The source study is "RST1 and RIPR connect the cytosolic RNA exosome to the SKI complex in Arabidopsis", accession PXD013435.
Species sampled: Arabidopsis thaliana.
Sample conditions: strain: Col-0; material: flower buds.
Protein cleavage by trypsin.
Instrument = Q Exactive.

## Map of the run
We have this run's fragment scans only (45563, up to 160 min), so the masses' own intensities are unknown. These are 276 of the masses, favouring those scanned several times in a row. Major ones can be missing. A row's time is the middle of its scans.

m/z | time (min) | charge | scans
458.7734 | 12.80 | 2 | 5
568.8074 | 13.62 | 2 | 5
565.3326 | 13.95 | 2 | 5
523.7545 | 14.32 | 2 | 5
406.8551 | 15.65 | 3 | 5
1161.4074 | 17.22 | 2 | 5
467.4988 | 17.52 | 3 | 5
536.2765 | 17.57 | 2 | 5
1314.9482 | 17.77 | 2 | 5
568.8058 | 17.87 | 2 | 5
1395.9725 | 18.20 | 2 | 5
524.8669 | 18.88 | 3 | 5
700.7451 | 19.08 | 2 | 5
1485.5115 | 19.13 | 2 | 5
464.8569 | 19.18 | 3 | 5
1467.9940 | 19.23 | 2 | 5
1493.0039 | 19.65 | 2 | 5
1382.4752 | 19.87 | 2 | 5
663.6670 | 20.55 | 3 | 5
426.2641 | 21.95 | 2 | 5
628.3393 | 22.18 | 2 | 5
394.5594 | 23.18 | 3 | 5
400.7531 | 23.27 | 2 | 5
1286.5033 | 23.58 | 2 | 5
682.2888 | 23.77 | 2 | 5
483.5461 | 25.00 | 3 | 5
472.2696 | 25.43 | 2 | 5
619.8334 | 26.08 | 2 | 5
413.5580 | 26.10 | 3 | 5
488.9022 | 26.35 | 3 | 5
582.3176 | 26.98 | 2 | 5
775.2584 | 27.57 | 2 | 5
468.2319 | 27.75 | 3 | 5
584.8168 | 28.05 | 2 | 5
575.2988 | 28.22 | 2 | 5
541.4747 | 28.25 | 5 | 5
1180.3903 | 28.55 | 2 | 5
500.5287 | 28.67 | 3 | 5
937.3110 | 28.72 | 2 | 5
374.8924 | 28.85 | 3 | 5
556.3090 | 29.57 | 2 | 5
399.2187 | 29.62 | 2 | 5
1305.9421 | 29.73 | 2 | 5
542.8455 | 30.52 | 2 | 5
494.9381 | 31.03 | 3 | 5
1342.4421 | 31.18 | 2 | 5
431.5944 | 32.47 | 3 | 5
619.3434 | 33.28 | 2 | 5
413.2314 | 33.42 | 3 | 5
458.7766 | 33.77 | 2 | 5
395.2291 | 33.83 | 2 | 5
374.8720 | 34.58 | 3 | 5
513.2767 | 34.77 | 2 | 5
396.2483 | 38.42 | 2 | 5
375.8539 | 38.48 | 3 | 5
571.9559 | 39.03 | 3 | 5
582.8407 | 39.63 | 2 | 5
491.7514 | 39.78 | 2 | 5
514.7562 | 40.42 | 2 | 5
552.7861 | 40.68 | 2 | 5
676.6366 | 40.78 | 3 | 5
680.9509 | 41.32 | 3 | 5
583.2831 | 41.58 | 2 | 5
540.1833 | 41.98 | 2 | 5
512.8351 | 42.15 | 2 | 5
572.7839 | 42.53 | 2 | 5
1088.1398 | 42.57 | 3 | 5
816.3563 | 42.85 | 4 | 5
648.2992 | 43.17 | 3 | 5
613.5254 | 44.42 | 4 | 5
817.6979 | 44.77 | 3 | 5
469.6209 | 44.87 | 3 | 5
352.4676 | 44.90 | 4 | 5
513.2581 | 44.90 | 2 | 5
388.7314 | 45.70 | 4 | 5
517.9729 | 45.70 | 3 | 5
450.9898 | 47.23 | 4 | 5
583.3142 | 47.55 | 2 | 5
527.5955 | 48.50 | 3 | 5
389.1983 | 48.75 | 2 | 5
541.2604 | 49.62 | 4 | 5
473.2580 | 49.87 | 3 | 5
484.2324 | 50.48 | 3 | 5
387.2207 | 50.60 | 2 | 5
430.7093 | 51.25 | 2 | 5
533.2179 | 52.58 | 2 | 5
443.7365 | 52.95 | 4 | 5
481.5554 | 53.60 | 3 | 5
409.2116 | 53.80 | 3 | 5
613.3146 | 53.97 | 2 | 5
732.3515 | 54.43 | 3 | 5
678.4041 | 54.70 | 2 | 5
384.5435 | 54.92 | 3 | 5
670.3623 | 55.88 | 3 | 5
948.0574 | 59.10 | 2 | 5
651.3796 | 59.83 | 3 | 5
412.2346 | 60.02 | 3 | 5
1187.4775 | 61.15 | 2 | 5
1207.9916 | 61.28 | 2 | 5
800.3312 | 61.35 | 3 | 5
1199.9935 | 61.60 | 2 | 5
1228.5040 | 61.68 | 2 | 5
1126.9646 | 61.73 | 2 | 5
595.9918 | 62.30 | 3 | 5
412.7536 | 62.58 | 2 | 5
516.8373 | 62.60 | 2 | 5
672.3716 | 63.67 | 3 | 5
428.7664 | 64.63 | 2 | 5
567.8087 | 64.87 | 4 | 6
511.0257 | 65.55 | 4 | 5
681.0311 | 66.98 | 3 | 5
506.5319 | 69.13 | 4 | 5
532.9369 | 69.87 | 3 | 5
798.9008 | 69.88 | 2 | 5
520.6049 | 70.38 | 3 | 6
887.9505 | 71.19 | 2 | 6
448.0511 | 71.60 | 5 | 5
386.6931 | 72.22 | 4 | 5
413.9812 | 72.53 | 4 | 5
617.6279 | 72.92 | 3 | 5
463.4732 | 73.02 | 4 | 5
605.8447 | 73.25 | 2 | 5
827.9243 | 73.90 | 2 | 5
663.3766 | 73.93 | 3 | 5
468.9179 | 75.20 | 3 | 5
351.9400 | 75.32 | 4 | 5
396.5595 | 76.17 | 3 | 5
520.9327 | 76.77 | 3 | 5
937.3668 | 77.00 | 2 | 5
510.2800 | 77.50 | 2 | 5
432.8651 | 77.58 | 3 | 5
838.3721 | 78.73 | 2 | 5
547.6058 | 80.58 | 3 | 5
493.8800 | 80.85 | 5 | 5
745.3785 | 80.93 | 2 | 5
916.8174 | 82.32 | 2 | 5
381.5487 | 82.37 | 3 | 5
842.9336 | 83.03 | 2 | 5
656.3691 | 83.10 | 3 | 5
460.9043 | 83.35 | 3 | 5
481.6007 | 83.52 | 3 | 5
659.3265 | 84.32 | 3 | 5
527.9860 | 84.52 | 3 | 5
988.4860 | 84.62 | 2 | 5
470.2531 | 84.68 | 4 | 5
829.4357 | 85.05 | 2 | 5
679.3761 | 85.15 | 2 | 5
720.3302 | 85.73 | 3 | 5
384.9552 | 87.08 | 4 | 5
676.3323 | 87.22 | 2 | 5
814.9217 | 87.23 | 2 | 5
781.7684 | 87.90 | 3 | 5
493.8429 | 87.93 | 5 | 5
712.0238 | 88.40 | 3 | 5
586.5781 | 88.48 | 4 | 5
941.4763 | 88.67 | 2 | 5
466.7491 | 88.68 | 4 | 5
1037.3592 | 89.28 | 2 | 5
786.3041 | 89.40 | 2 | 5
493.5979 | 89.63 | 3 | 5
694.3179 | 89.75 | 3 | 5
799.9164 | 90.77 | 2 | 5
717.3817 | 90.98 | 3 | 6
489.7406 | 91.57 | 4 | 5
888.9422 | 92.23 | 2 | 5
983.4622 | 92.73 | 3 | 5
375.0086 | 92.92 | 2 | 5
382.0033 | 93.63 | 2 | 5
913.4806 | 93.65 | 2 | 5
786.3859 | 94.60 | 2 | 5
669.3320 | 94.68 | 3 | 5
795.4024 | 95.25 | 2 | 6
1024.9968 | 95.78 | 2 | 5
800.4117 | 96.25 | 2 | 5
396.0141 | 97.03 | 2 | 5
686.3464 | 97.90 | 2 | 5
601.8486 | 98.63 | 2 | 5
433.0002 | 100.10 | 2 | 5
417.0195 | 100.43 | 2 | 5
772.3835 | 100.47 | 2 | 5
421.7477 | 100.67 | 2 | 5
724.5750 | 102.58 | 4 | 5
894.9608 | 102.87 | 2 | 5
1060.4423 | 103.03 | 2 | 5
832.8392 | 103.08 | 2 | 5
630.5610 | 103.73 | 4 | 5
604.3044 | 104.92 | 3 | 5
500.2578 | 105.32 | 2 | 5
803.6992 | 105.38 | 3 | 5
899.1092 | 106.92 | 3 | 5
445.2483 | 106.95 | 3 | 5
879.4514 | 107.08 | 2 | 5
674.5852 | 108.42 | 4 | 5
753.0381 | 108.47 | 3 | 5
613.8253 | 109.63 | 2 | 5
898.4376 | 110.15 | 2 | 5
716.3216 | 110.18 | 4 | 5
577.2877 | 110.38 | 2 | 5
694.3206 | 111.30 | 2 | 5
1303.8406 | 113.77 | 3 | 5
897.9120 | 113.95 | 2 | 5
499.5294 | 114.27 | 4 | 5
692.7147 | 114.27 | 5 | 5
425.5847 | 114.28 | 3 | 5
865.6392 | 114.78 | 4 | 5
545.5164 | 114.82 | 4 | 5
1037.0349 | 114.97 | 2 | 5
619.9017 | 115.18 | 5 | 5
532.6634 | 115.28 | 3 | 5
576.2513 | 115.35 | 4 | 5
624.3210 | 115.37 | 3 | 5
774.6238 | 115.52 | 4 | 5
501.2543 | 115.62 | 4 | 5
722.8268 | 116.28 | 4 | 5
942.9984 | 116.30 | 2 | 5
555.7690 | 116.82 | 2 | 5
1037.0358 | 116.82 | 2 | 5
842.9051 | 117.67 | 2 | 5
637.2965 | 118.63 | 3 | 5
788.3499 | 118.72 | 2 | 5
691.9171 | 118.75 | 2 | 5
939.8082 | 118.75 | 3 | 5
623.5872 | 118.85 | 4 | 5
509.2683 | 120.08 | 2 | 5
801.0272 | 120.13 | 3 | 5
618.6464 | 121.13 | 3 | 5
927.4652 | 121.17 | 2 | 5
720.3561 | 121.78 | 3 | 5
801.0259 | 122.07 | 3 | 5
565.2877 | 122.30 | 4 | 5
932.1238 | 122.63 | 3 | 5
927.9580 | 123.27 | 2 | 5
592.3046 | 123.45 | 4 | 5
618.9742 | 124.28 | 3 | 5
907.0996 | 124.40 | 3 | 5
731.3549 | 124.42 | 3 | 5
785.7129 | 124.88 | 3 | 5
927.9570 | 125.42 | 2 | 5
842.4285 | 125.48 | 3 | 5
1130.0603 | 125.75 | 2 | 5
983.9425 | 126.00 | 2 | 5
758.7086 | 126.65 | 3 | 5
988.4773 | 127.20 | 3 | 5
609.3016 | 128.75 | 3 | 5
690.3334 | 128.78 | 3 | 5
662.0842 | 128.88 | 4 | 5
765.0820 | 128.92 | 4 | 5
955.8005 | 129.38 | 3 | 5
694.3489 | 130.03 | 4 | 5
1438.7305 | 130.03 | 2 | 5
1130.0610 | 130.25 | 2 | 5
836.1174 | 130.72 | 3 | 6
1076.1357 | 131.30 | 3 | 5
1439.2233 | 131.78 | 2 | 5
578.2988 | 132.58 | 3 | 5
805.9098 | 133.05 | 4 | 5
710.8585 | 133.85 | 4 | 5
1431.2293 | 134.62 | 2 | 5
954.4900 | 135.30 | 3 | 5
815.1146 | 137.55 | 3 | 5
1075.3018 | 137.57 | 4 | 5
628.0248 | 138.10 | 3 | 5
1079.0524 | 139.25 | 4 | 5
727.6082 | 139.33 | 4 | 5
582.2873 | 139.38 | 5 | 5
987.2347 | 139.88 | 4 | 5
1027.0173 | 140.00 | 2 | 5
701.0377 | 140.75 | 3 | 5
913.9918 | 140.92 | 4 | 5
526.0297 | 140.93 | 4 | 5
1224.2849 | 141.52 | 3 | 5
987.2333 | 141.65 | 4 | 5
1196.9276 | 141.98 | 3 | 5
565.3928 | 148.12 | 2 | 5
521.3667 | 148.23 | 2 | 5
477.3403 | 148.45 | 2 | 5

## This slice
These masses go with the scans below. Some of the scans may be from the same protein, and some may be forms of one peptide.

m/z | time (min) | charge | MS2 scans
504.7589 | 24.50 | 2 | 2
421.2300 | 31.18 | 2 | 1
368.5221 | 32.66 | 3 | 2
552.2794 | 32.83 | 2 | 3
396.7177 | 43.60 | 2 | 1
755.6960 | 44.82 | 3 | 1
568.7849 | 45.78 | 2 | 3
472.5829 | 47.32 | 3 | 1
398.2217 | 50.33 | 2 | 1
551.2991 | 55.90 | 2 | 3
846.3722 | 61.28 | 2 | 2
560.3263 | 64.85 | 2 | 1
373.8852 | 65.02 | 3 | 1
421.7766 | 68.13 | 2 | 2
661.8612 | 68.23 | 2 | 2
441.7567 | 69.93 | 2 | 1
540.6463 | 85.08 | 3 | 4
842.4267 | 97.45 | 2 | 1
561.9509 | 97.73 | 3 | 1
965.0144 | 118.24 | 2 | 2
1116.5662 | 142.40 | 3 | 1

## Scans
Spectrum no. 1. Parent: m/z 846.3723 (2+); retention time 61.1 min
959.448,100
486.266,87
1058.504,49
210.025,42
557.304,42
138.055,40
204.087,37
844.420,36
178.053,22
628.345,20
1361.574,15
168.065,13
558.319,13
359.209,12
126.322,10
Peptide: SSDESQVDSEAAPRDV (strong)
Source protein: Molybdate transporter 2 (MOT2, Q0WP36)
Ions assigned:
486.266 y4
557.304 y5
628.345 y6
844.420 y8
959.448 y9
1058.504 y10

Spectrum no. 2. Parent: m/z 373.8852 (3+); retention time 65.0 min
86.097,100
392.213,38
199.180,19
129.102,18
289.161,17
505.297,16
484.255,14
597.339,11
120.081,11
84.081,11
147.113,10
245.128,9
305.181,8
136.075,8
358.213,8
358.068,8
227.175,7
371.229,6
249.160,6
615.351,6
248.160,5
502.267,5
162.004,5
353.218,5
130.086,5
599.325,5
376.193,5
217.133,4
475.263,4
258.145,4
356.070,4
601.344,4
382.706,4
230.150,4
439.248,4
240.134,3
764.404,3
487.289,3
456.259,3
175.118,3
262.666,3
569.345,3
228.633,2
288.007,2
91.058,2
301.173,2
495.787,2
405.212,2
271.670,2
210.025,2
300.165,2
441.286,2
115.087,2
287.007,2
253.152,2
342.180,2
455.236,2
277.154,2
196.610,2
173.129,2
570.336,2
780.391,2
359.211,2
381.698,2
Peptide: EKPFLLSGTK (very strong)
Source protein: Putative calcium-transporting ATPase 11, plasma membrane-type (ACA11, Q9M2L4) (or a close relative)
Ions assigned:
147.113 y1
248.160 y2
305.181 y3
392.213 y4
196.610 y4²⁺
505.297 y5
253.152 y5²⁺
258.145 b2
502.267 b4
615.351 b5
129.102 y1-H2O
130.086 y1-NH3
487.289 y5-H2O
240.134 b2-H2O
484.255 b4-H2O
597.339 b5-H2O
230.150 a2
199.180 int LL-CO
217.133 int PF-CO
227.175 int LL
245.128 int PF
358.213 int PFL
371.229 int LLSG
84.081 imm K-NH3
86.097 imm L/I
120.081 imm F

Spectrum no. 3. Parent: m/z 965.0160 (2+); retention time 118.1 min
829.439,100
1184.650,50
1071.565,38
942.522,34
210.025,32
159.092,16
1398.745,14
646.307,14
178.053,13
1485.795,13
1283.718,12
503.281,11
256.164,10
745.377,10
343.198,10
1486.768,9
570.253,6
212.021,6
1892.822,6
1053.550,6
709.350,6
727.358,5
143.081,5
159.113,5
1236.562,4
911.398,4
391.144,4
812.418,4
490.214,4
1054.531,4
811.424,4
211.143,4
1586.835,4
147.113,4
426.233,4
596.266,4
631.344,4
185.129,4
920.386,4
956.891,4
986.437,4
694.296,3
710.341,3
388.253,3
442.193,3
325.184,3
Peptide: AALSTSDVIELPTQDQLK (very strong)
Source protein: Protein HHL1, chloroplastic (HHL1, Q8LDL0)
Ions assigned:
147.113 y1
388.253 y3
503.281 y4
631.344 y5
829.439 y7
942.522 y8
1071.565 y9
1184.650 y10
1283.718 y11
1398.745 y12
1485.795 y13
1586.835 y14
143.081 b2
256.164 b3
343.198 b4
646.307 b7
745.377 b8
811.424 y7-H2O
812.418 y7-NH3
1053.550 y9-H2O
1054.531 y9-NH3
325.184 b4-H2O
426.233 b5-H2O
727.358 b8-H2O
185.129 int AL
211.143 int LP
391.144 int STSD
442.193 int PTQD
570.253 int PTQDQ

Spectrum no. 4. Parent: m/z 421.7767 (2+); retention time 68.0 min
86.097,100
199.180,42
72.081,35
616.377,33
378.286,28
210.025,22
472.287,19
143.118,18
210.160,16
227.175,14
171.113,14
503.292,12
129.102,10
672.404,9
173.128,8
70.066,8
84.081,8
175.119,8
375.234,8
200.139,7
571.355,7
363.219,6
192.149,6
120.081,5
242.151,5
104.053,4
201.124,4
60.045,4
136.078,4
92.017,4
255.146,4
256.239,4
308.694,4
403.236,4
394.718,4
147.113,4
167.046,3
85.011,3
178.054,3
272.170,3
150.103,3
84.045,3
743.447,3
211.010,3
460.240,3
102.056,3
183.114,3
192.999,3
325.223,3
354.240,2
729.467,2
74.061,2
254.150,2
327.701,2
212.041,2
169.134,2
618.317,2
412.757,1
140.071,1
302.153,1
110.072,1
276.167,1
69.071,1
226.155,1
Peptide: IIIQVTR (very strong)
Source protein: Putative calcium-transporting ATPase 11, plasma membrane-type (ACA11, Q9M2L4) (or a close relative)
Ions assigned:
175.119 y1
276.167 y2
375.234 y3
503.292 y4
616.377 y5
308.694 y5²⁺
729.467 y6
227.175 b2
199.180 a2
173.128 int VT-CO
183.114 int VT-H2O
201.124 int VT
242.151 int IQ
72.081 imm V
74.061 imm T
84.045 imm Q-NH3
86.097 imm L/I

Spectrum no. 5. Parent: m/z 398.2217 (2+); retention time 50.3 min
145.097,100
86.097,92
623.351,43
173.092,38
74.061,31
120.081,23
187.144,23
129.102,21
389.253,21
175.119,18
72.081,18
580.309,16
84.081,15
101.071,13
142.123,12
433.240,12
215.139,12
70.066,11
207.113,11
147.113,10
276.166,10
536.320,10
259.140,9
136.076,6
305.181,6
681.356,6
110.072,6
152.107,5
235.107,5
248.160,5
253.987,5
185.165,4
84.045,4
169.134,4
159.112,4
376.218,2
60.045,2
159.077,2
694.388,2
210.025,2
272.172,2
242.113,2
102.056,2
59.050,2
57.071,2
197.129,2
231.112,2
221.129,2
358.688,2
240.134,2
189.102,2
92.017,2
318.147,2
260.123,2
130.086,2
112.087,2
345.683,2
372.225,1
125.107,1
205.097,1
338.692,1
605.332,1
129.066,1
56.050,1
Peptide: TASFITR (very strong)
Source protein: Putative calcium-transporting ATPase 11, plasma membrane-type (ACA11, Q9M2L4)
Ions assigned:
175.119 y1
276.166 y2
389.253 y3
536.320 y4
623.351 y5
694.388 y6
173.092 b2
260.123 b3
259.140 y2-NH3
372.225 y3-NH3
338.692 y6-H2O²⁺
242.113 b3-H2O
74.061 a1
145.097 a2
159.077 int AS
187.144 int IT-CO
197.129 int IT-H2O
207.113 int SF-CO
215.139 int IT
235.107 int SF
60.045 imm S
86.097 imm L/I
112.087 imm R-NH3
120.081 imm F

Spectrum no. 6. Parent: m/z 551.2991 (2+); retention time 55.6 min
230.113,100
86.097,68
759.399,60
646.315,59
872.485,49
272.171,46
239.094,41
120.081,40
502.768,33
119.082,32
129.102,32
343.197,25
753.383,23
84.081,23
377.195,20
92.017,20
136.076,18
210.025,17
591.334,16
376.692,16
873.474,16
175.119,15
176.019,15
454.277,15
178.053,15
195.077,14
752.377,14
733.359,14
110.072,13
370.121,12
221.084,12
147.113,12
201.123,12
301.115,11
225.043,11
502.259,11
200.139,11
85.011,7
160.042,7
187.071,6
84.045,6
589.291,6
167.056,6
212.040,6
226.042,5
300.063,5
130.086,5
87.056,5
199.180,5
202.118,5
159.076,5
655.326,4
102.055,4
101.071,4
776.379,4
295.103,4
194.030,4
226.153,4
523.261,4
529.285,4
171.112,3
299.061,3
Peptide: TQILGSPTER (very strong)
Source protein: Putative calcium-transporting ATPase 11, plasma membrane-type (ACA11, Q9M2L4) (or a close relative)
Ions assigned:
175.119 y1
502.259 y4
589.291 y5
646.315 y6
759.399 y7
872.485 y8
230.113 b2
343.197 b3
202.118 a2
84.045 imm E-H2O
86.097 imm L/I
101.071 imm Q
102.055 imm E

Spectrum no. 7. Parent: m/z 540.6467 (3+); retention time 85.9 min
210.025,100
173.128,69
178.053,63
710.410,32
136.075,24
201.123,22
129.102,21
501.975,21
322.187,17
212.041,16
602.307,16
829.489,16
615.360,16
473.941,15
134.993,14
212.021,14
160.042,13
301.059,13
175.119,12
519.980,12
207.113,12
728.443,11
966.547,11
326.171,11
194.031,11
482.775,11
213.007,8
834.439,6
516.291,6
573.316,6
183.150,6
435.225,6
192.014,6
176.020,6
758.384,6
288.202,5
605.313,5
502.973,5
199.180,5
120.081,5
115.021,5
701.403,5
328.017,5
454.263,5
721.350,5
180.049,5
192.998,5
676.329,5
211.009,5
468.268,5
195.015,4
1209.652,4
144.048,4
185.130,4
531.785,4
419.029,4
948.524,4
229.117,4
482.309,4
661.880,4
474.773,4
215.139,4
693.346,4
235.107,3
Peptide: SLPLDKHTLVNNLR (very strong)
Source protein: Putative calcium-transporting ATPase 11, plasma membrane-type (ACA11, Q9M2L4)
Ions assigned:
175.119 y1
288.202 y2
516.291 y4
615.360 y5
728.443 y6
829.489 y7
966.547 y8
1209.652 y10
661.880 y11²⁺
710.410 y12²⁺
473.941 y12³⁺
201.123 b2
948.524 y8-H2O
474.773 y8-H2O²⁺
701.403 y12-H2O²⁺
173.128 a2
326.171 int PLD
454.263 int PLDK

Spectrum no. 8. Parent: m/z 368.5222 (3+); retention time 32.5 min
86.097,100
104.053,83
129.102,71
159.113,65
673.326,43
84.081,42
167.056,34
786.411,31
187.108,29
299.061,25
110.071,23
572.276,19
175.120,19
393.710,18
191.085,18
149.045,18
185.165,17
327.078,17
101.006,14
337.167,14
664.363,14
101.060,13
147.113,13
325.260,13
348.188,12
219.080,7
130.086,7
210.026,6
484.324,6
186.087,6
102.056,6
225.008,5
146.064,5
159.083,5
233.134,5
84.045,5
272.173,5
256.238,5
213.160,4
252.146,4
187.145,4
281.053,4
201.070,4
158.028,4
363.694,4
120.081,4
Peptide: MSVLTSHSGGK (very strong)
Source protein: Putative calcium-transporting ATPase 11, plasma membrane-type (ACA11, Q9M2L4)
Ions assigned:
147.113 y1
348.188 y4
572.276 y6
673.326 y7
337.167 y7²⁺
786.411 y8
393.710 y8²⁺
219.080 b2
129.102 y1-H2O
130.086 y1-NH3
187.108 y2-NH3
201.070 b2-H2O
191.085 a2
185.165 int VL-CO
213.160 int VL
84.081 imm K-NH3
86.097 imm L/I
104.053 imm M
110.071 imm H

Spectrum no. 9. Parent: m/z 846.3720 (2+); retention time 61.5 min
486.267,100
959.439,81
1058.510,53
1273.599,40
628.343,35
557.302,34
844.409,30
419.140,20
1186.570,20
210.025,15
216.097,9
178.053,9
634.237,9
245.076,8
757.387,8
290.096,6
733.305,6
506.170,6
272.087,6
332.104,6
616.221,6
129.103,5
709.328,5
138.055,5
The same precursor as scan 1 and at about the same time. Recurring here: that scan's y4, y5, y6, y8, y9 and y10.
Peptide: SSDESQVDSEAAPRDV (very strong)
Source protein: Molybdate transporter 2 (MOT2, Q0WP36)
Ions assigned:
486.267 y4
557.302 y5
628.343 y6
757.387 y7
844.409 y8
959.439 y9
1058.510 y10
1186.570 y11
1273.599 y12
290.096 b3
419.140 b4
506.170 b5
634.237 b6
733.305 b7
272.087 b3-H2O
616.221 b6-H2O
216.097 int SQ
245.076 int DE

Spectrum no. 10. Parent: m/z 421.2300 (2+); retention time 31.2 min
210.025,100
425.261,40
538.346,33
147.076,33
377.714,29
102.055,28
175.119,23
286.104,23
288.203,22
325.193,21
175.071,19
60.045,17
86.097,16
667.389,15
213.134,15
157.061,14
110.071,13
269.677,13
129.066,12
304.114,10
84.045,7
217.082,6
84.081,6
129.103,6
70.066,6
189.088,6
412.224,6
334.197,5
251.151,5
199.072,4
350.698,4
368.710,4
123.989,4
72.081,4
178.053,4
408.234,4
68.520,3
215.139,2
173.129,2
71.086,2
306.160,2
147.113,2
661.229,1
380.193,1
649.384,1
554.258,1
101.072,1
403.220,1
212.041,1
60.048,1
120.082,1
Peptide: SSELHIR (very strong)
Source protein: Putative calcium-transporting ATPase 11, plasma membrane-type (ACA11, Q9M2L4)
Ions assigned:
175.119 y1
288.203 y2
425.261 y3
538.346 y4
269.677 y4²⁺
667.389 y5
334.197 y5²⁺
377.714 y6²⁺
175.071 b2
304.114 b3
554.258 b5
408.234 y3-NH3
649.384 y5-H2O
325.193 y5-H2O²⁺
368.710 y6-H2O²⁺
157.061 b2-H2O
286.104 b3-H2O
60.045 a1
147.076 a2
412.224 p-H2O²⁺
189.088 int SE-CO
199.072 int SE-H2O
217.082 int SE
251.151 int LH
380.193 int ELH
84.045 imm E-H2O
86.097 imm L/I
102.055 imm E
110.071 imm H

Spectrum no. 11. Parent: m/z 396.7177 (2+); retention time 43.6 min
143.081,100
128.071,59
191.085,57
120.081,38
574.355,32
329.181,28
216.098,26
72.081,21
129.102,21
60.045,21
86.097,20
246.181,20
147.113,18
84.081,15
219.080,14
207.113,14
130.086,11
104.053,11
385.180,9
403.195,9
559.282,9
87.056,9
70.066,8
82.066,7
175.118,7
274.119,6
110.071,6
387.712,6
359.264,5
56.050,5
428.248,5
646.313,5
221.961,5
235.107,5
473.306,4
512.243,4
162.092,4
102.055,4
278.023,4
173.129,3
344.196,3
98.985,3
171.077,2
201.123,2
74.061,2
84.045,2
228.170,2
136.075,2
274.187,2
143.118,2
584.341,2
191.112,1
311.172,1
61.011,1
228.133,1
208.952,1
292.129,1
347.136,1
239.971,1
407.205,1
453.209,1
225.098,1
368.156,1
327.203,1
Peptide: SMTNIVK (strong)
Source protein: ESCRT-related protein CHMP1B (CHMP1B, Q9SSM4) (or a close relative)
Ions assigned:
147.113 y1
246.181 y2
359.264 y3
473.306 y4
574.355 y5
219.080 b2
129.102 y1-H2O
130.086 y1-NH3
228.170 y2-H2O
344.196 y6-H2O²⁺
60.045 a1
191.085 a2
292.129 a3
387.712 p-H2O²⁺
311.172 int TNI-H2O
327.203 int NIV
329.181 int TNI
347.136 int MTN
428.248 int TNIV
72.081 imm V
74.061 imm T
84.081 imm K-NH3
86.097 imm L/I
87.056 imm N
104.053 imm M

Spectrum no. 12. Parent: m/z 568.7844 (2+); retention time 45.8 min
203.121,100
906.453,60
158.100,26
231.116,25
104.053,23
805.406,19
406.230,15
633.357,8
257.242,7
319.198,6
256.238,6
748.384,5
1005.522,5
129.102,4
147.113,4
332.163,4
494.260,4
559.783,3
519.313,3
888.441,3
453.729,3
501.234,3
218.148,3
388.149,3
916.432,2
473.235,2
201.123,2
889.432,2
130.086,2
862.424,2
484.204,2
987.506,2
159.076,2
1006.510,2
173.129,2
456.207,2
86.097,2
Peptide: MVTGDNISTAK (very strong)
Source protein: Putative calcium-transporting ATPase 11, plasma membrane-type (ACA11, Q9M2L4) (or a close relative)
Ions assigned:
147.113 y1
218.148 y2
319.198 y3
406.230 y4
519.313 y5
633.357 y6
748.384 y7
805.406 y8
906.453 y9
453.729 y9²⁺
1005.522 y10
231.116 b2
332.163 b3
129.102 y1-H2O
130.086 y1-NH3
201.123 y2-NH3
888.441 y9-H2O
889.432 y9-NH3
987.506 y10-H2O
494.260 y10-H2O²⁺
203.121 a2
559.783 p-H2O²⁺
159.076 int TG
388.149 int TGDN
86.097 imm L/I
104.053 imm M

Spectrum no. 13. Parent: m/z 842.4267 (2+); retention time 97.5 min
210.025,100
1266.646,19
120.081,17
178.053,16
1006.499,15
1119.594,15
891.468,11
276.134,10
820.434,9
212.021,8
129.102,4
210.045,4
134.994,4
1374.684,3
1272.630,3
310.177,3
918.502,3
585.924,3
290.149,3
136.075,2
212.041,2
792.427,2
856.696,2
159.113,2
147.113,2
Peptide: AAFQFIDAGARPEYK (very strong)
Source protein: Putative calcium-transporting ATPase 11, plasma membrane-type (ACA11, Q9M2L4)
Ions assigned:
147.113 y1
310.177 y2
820.434 y7
891.468 y8
1006.499 y9
1119.594 y10
1266.646 y11
290.149 b3
1374.684 b13
129.102 y1-H2O
120.081 imm F
136.075 imm Y

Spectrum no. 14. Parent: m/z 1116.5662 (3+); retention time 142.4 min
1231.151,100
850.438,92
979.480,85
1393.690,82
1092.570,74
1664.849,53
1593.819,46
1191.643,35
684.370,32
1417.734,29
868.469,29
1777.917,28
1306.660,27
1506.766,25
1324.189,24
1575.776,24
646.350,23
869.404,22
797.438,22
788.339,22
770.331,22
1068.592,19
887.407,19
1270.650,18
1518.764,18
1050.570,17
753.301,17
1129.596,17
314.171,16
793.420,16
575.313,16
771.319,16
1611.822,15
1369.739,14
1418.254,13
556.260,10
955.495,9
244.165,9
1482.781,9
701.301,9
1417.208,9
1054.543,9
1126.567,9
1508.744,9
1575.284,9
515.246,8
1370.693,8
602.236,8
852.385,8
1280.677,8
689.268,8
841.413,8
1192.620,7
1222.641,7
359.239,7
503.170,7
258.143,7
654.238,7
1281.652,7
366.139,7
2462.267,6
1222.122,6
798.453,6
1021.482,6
Peptide: VVDSNGESVPLSEEKIASISDVIEGFASEALR (very strong)
Source protein: Putative calcium-transporting ATPase 11, plasma membrane-type (ACA11, Q9M2L4)
Ions assigned:
359.239 y3
575.313 y5
646.350 y6
793.420 y7
850.438 y8
979.480 y9
1092.570 y10
1191.643 y11
1306.660 y12
1393.690 y13
1506.766 y14
1593.819 y15
1664.849 y16
1777.917 y17
1231.151 y23²⁺
1280.677 y24²⁺
1324.189 y25²⁺
1417.208 y27²⁺
1575.284 y30²⁺
314.171 b3
515.246 b5
701.301 b7
788.339 b8
887.407 b9
1575.776 y15-H2O
1222.122 y23-H2O²⁺
1222.641 y23-NH3²⁺
1508.744 y29-H2O²⁺
770.331 b8-H2O
771.319 b8-NH3
869.404 b9-H2O
258.143 int EK
556.260 int PLSEE

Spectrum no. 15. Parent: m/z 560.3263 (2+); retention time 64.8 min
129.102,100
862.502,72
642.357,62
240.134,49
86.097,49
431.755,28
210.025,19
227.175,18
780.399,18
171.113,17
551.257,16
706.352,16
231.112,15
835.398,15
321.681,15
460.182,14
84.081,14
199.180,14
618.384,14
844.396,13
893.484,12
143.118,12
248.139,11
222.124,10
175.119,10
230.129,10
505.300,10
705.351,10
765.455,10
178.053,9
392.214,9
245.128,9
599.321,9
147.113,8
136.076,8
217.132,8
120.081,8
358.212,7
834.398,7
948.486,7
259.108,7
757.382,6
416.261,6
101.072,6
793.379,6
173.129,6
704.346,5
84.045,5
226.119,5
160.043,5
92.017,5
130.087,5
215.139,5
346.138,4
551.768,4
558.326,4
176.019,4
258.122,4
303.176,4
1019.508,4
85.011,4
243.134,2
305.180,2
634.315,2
The same neutral mass as scan 2, at another charge and at about the same time. The peaks in common include that scan's y1, y3, y4 and y5.
Peptide: EKPFLLSGTK (very strong)
Source protein: Putative calcium-transporting ATPase 11, plasma membrane-type (ACA11, Q9M2L4) (or a close relative)
Ions assigned:
147.113 y1
305.180 y3
392.214 y4
505.300 y5
618.384 y6
765.455 y7
862.502 y8
431.755 y8²⁺
129.102 y1-H2O
130.087 y1-NH3
240.134 b2-H2O
358.212 int PFL
558.326 int PFLLS
84.045 imm E-H2O
84.081 imm K-NH3
86.097 imm L/I
120.081 imm F

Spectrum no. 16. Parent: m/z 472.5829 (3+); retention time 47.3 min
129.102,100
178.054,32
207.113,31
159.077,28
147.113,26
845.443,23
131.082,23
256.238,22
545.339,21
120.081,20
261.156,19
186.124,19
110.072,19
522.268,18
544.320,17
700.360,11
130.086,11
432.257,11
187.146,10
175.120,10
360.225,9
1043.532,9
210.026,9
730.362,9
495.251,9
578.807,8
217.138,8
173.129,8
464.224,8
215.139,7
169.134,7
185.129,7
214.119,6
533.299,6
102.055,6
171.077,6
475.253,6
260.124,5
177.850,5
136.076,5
Peptide: TGTLTTNHMVVNK (very strong)
Source protein: Putative calcium-transporting ATPase 11, plasma membrane-type (ACA11, Q9M2L4) (or a close relative)
Ions assigned:
147.113 y1
261.156 y2
131.082 y2²⁺
360.225 y3
1043.532 y9
522.268 y9²⁺
578.807 y10²⁺
159.077 b2
260.124 b3
129.102 y1-H2O
130.086 y1-NH3
110.072 imm H

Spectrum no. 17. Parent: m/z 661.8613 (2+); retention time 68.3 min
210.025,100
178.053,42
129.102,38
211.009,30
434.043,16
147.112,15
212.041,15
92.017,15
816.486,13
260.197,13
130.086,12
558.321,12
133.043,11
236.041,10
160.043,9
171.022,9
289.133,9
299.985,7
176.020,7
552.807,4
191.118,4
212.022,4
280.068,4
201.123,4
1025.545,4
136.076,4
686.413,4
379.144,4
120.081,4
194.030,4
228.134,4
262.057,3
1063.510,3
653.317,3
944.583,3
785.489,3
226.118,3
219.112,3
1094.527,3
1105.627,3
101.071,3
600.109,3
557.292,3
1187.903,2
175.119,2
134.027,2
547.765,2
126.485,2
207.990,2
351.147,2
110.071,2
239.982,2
Peptide: AFC[+57.0215]KGASEIVLK (strong)
Source protein: Putative calcium-transporting ATPase 11, plasma membrane-type (ACA11, Q9M2L4) (or a close relative)
Ions assigned:
147.112 y1
260.197 y2
816.486 y8
944.583 y9
552.807 y10²⁺
219.112 b2
379.144 b3
1063.510 b10
129.102 y1-H2O
130.086 y1-NH3
191.118 a2
351.147 a3
120.081 imm F
133.043 imm C(cam)

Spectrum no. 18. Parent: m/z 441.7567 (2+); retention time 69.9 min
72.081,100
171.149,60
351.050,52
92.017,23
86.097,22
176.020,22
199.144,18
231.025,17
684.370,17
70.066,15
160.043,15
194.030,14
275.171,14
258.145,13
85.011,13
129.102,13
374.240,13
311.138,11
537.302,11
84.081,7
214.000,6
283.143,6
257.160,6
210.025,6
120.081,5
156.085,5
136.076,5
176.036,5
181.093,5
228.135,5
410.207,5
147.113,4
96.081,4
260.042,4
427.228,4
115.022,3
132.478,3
Peptide: VVFYVQK (very strong)
Source protein: Putative calcium-transporting ATPase 11, plasma membrane-type (ACA11, Q9M2L4)
Ions assigned:
147.113 y1
275.171 y2
374.240 y3
537.302 y4
684.370 y5
199.144 b2
129.102 y1-H2O
257.160 y2-H2O
258.145 y2-NH3
171.149 a2
228.135 int VQ
283.143 int FY-CO
311.138 int FY
410.207 int VFY
72.081 imm V
84.081 imm K-NH3
120.081 imm F
136.076 imm Y

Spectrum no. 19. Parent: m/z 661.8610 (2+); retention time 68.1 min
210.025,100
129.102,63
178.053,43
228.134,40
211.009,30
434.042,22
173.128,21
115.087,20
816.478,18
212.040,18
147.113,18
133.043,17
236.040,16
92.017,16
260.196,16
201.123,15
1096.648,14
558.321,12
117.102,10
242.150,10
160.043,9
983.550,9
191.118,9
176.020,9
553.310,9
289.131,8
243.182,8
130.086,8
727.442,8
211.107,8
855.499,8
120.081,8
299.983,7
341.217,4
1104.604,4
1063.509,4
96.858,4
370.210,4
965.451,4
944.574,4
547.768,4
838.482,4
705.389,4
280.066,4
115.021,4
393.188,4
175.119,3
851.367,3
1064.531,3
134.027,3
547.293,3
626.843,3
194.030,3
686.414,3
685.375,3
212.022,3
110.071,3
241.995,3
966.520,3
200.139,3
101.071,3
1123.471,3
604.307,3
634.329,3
Same precursor as scan 17 and at about the same time. Recurring here: that scan's y1, y2, y8 and y9.
Peptide: AFC[+57.0215]KGASEIVLK (strong)
Source protein: Putative calcium-transporting ATPase 11, plasma membrane-type (ACA11, Q9M2L4) (or a close relative)
Ions assigned:
147.113 y1
260.196 y2
816.478 y8
944.574 y9
1104.604 y10
851.367 b8
129.102 y1-H2O
130.086 y1-NH3
191.118 a2
120.081 imm F
133.043 imm C(cam)

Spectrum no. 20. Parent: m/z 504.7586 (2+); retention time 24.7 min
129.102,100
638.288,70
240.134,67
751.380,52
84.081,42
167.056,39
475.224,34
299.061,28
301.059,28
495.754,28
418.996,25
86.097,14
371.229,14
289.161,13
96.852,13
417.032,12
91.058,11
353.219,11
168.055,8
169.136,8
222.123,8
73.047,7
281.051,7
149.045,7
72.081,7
Peptide: EKIYGENR (very strong)
Source protein: Putative calcium-transporting ATPase 11, plasma membrane-type (ACA11, Q9M2L4)
Ions assigned:
289.161 y2
475.224 y4
638.288 y5
371.229 b3
240.134 b2-H2O
353.219 b3-H2O
495.754 p-H2O²⁺
84.081 imm K-NH3
86.097 imm L/I

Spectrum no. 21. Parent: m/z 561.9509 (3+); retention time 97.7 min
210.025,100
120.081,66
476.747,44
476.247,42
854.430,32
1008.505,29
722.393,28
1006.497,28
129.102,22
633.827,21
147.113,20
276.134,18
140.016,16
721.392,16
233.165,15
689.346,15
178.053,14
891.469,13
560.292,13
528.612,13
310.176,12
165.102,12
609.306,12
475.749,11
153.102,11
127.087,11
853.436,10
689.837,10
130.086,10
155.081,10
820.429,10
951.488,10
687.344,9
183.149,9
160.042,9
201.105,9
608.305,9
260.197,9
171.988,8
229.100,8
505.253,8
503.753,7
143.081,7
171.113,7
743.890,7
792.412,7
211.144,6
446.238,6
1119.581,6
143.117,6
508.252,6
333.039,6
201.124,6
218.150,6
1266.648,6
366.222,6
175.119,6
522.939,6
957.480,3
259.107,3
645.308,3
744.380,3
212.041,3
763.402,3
The same neutral mass as scan 13, in a different charge state and at about the same time. The peaks in common include scan 13's y1, y2, y7, y8, y9, y10 and y11.
Peptide: AAFQFIDAGARPEYK (strong)
Source protein: Putative calcium-transporting ATPase 11, plasma membrane-type (ACA11, Q9M2L4)
Ions assigned:
147.113 y1
310.176 y2
820.429 y7
891.469 y8
446.238 y8²⁺
1006.497 y9
503.753 y9²⁺
1119.581 y10
560.292 y10²⁺
1266.648 y11
633.827 y11²⁺
143.081 b2
129.102 y1-H2O
130.086 y1-NH3
689.346 y12-NH3²⁺
120.081 imm F

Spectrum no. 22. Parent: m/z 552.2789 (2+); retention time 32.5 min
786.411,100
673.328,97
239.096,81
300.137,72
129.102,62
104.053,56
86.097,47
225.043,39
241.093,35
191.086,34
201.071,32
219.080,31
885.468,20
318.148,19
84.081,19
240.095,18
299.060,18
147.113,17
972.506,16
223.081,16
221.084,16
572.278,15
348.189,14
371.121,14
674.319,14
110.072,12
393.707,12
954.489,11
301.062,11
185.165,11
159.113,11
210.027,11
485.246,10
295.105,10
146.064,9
The same neutral mass as scan 8, at another charge and at about the same time. Recurring here: scan 8's b2, y1, y4, y6, y7, y8 and y8²⁺.
Peptide: MSVLTSHSGGK (very strong)
Source protein: Putative calcium-transporting ATPase 11, plasma membrane-type (ACA11, Q9M2L4)
Ions assigned:
147.113 y1
348.189 y4
485.246 y5
572.278 y6
673.328 y7
786.411 y8
393.707 y8²⁺
885.468 y9
972.506 y10
219.080 b2
318.148 b3
129.102 y1-H2O
954.489 y10-H2O
201.071 b2-H2O
300.137 b3-H2O
191.086 a2
84.081 imm K-NH3
86.097 imm L/I
104.053 imm M
110.072 imm H

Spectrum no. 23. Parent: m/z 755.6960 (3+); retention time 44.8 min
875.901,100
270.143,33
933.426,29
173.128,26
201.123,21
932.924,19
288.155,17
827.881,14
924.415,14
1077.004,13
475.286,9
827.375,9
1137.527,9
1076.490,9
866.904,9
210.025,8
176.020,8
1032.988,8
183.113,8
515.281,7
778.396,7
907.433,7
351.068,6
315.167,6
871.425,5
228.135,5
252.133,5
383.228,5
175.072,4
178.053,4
Peptide: LSSLNPGSDEKTEETSDEKAK (very strong)
Source protein: Protein HHL1, chloroplastic (HHL1, Q8LDL0)
Ions assigned:
475.286 y4
778.396 y7
907.433 y8
1137.527 y10
827.375 y15²⁺
875.901 y16²⁺
932.924 y17²⁺
1032.988 y19²⁺
1076.490 y20²⁺
201.123 b2
288.155 b3
515.281 b5
866.904 y16-H2O²⁺
924.415 y17-NH3²⁺
183.113 b2-H2O
270.143 b3-H2O
383.228 b4-H2O
173.128 a2
175.072 int SS
228.135 int LN
315.167 int SLN
827.881 y15²⁺+i
933.426 y17²⁺+i

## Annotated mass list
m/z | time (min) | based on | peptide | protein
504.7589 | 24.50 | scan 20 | EKIYGENR | ACA11
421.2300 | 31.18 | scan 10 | SSELHIR | ACA11
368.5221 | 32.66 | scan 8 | MSVLTSHSGGK | ACA11
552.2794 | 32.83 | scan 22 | MSVLTSHSGGK | ACA11
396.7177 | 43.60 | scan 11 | SMTNIVK | CHMP1B (or a close relative)
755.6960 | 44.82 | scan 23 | LSSLNPGSDEKTEETSDEKAK | HHL1
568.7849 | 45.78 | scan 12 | MVTGDNISTAK | ACA11 (or a close relative)
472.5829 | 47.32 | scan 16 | TGTLTTNHMVVNK | ACA11 (or a close relative)
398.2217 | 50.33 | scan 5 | TASFITR | ACA11
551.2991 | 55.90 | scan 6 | TQILGSPTER | ACA11 (or a close relative)
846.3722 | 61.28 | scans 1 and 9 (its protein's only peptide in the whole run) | SSDESQVDSEAAPRDV | MOT2 (rests on one peptide)
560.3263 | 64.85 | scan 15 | EKPFLLSGTK | ACA11 (or a close relative)
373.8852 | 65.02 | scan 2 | EKPFLLSGTK | ACA11 (or a close relative)
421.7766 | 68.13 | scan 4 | IIIQVTR | ACA11 (or a close relative)
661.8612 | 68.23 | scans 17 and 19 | AFC[+57.0215]KGASEIVLK | ACA11 (or a close relative)
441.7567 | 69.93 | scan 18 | VVFYVQK | ACA11
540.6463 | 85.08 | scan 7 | SLPLDKHTLVNNLR | ACA11
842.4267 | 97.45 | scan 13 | AAFQFIDAGARPEYK | ACA11
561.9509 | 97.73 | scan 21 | AAFQFIDAGARPEYK | ACA11
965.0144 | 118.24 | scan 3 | AALSTSDVIELPTQDQLK | HHL1
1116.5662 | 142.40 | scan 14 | VVDSNGESVPLSEEKIASISDVIEGFASEALR | ACA11

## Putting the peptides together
- Scans 2, 4, 5, 6, 7, 8, 10, 12, 13, 14, 15, 16, 17, 18, 19, 20, 21 and 22: 14 peptides of Putative calcium-transporting ATPase 11, plasma membrane-type (ACA11, Q9M2L4). These scans cover residues 62-83, 135-149, 233-239, 296-305, 453-465, 512-521, 556-566, 569-580, 585-616, 670-680, 722-735 and 869-875 of its 1025 residues. 6 of the peptides could also come from a close relative.
- Scans 3 and 23: 2 peptides of Protein HHL1, chloroplastic (HHL1, Q8LDL0). These scans cover residues 173-190 and 210-230 of its 231 residues.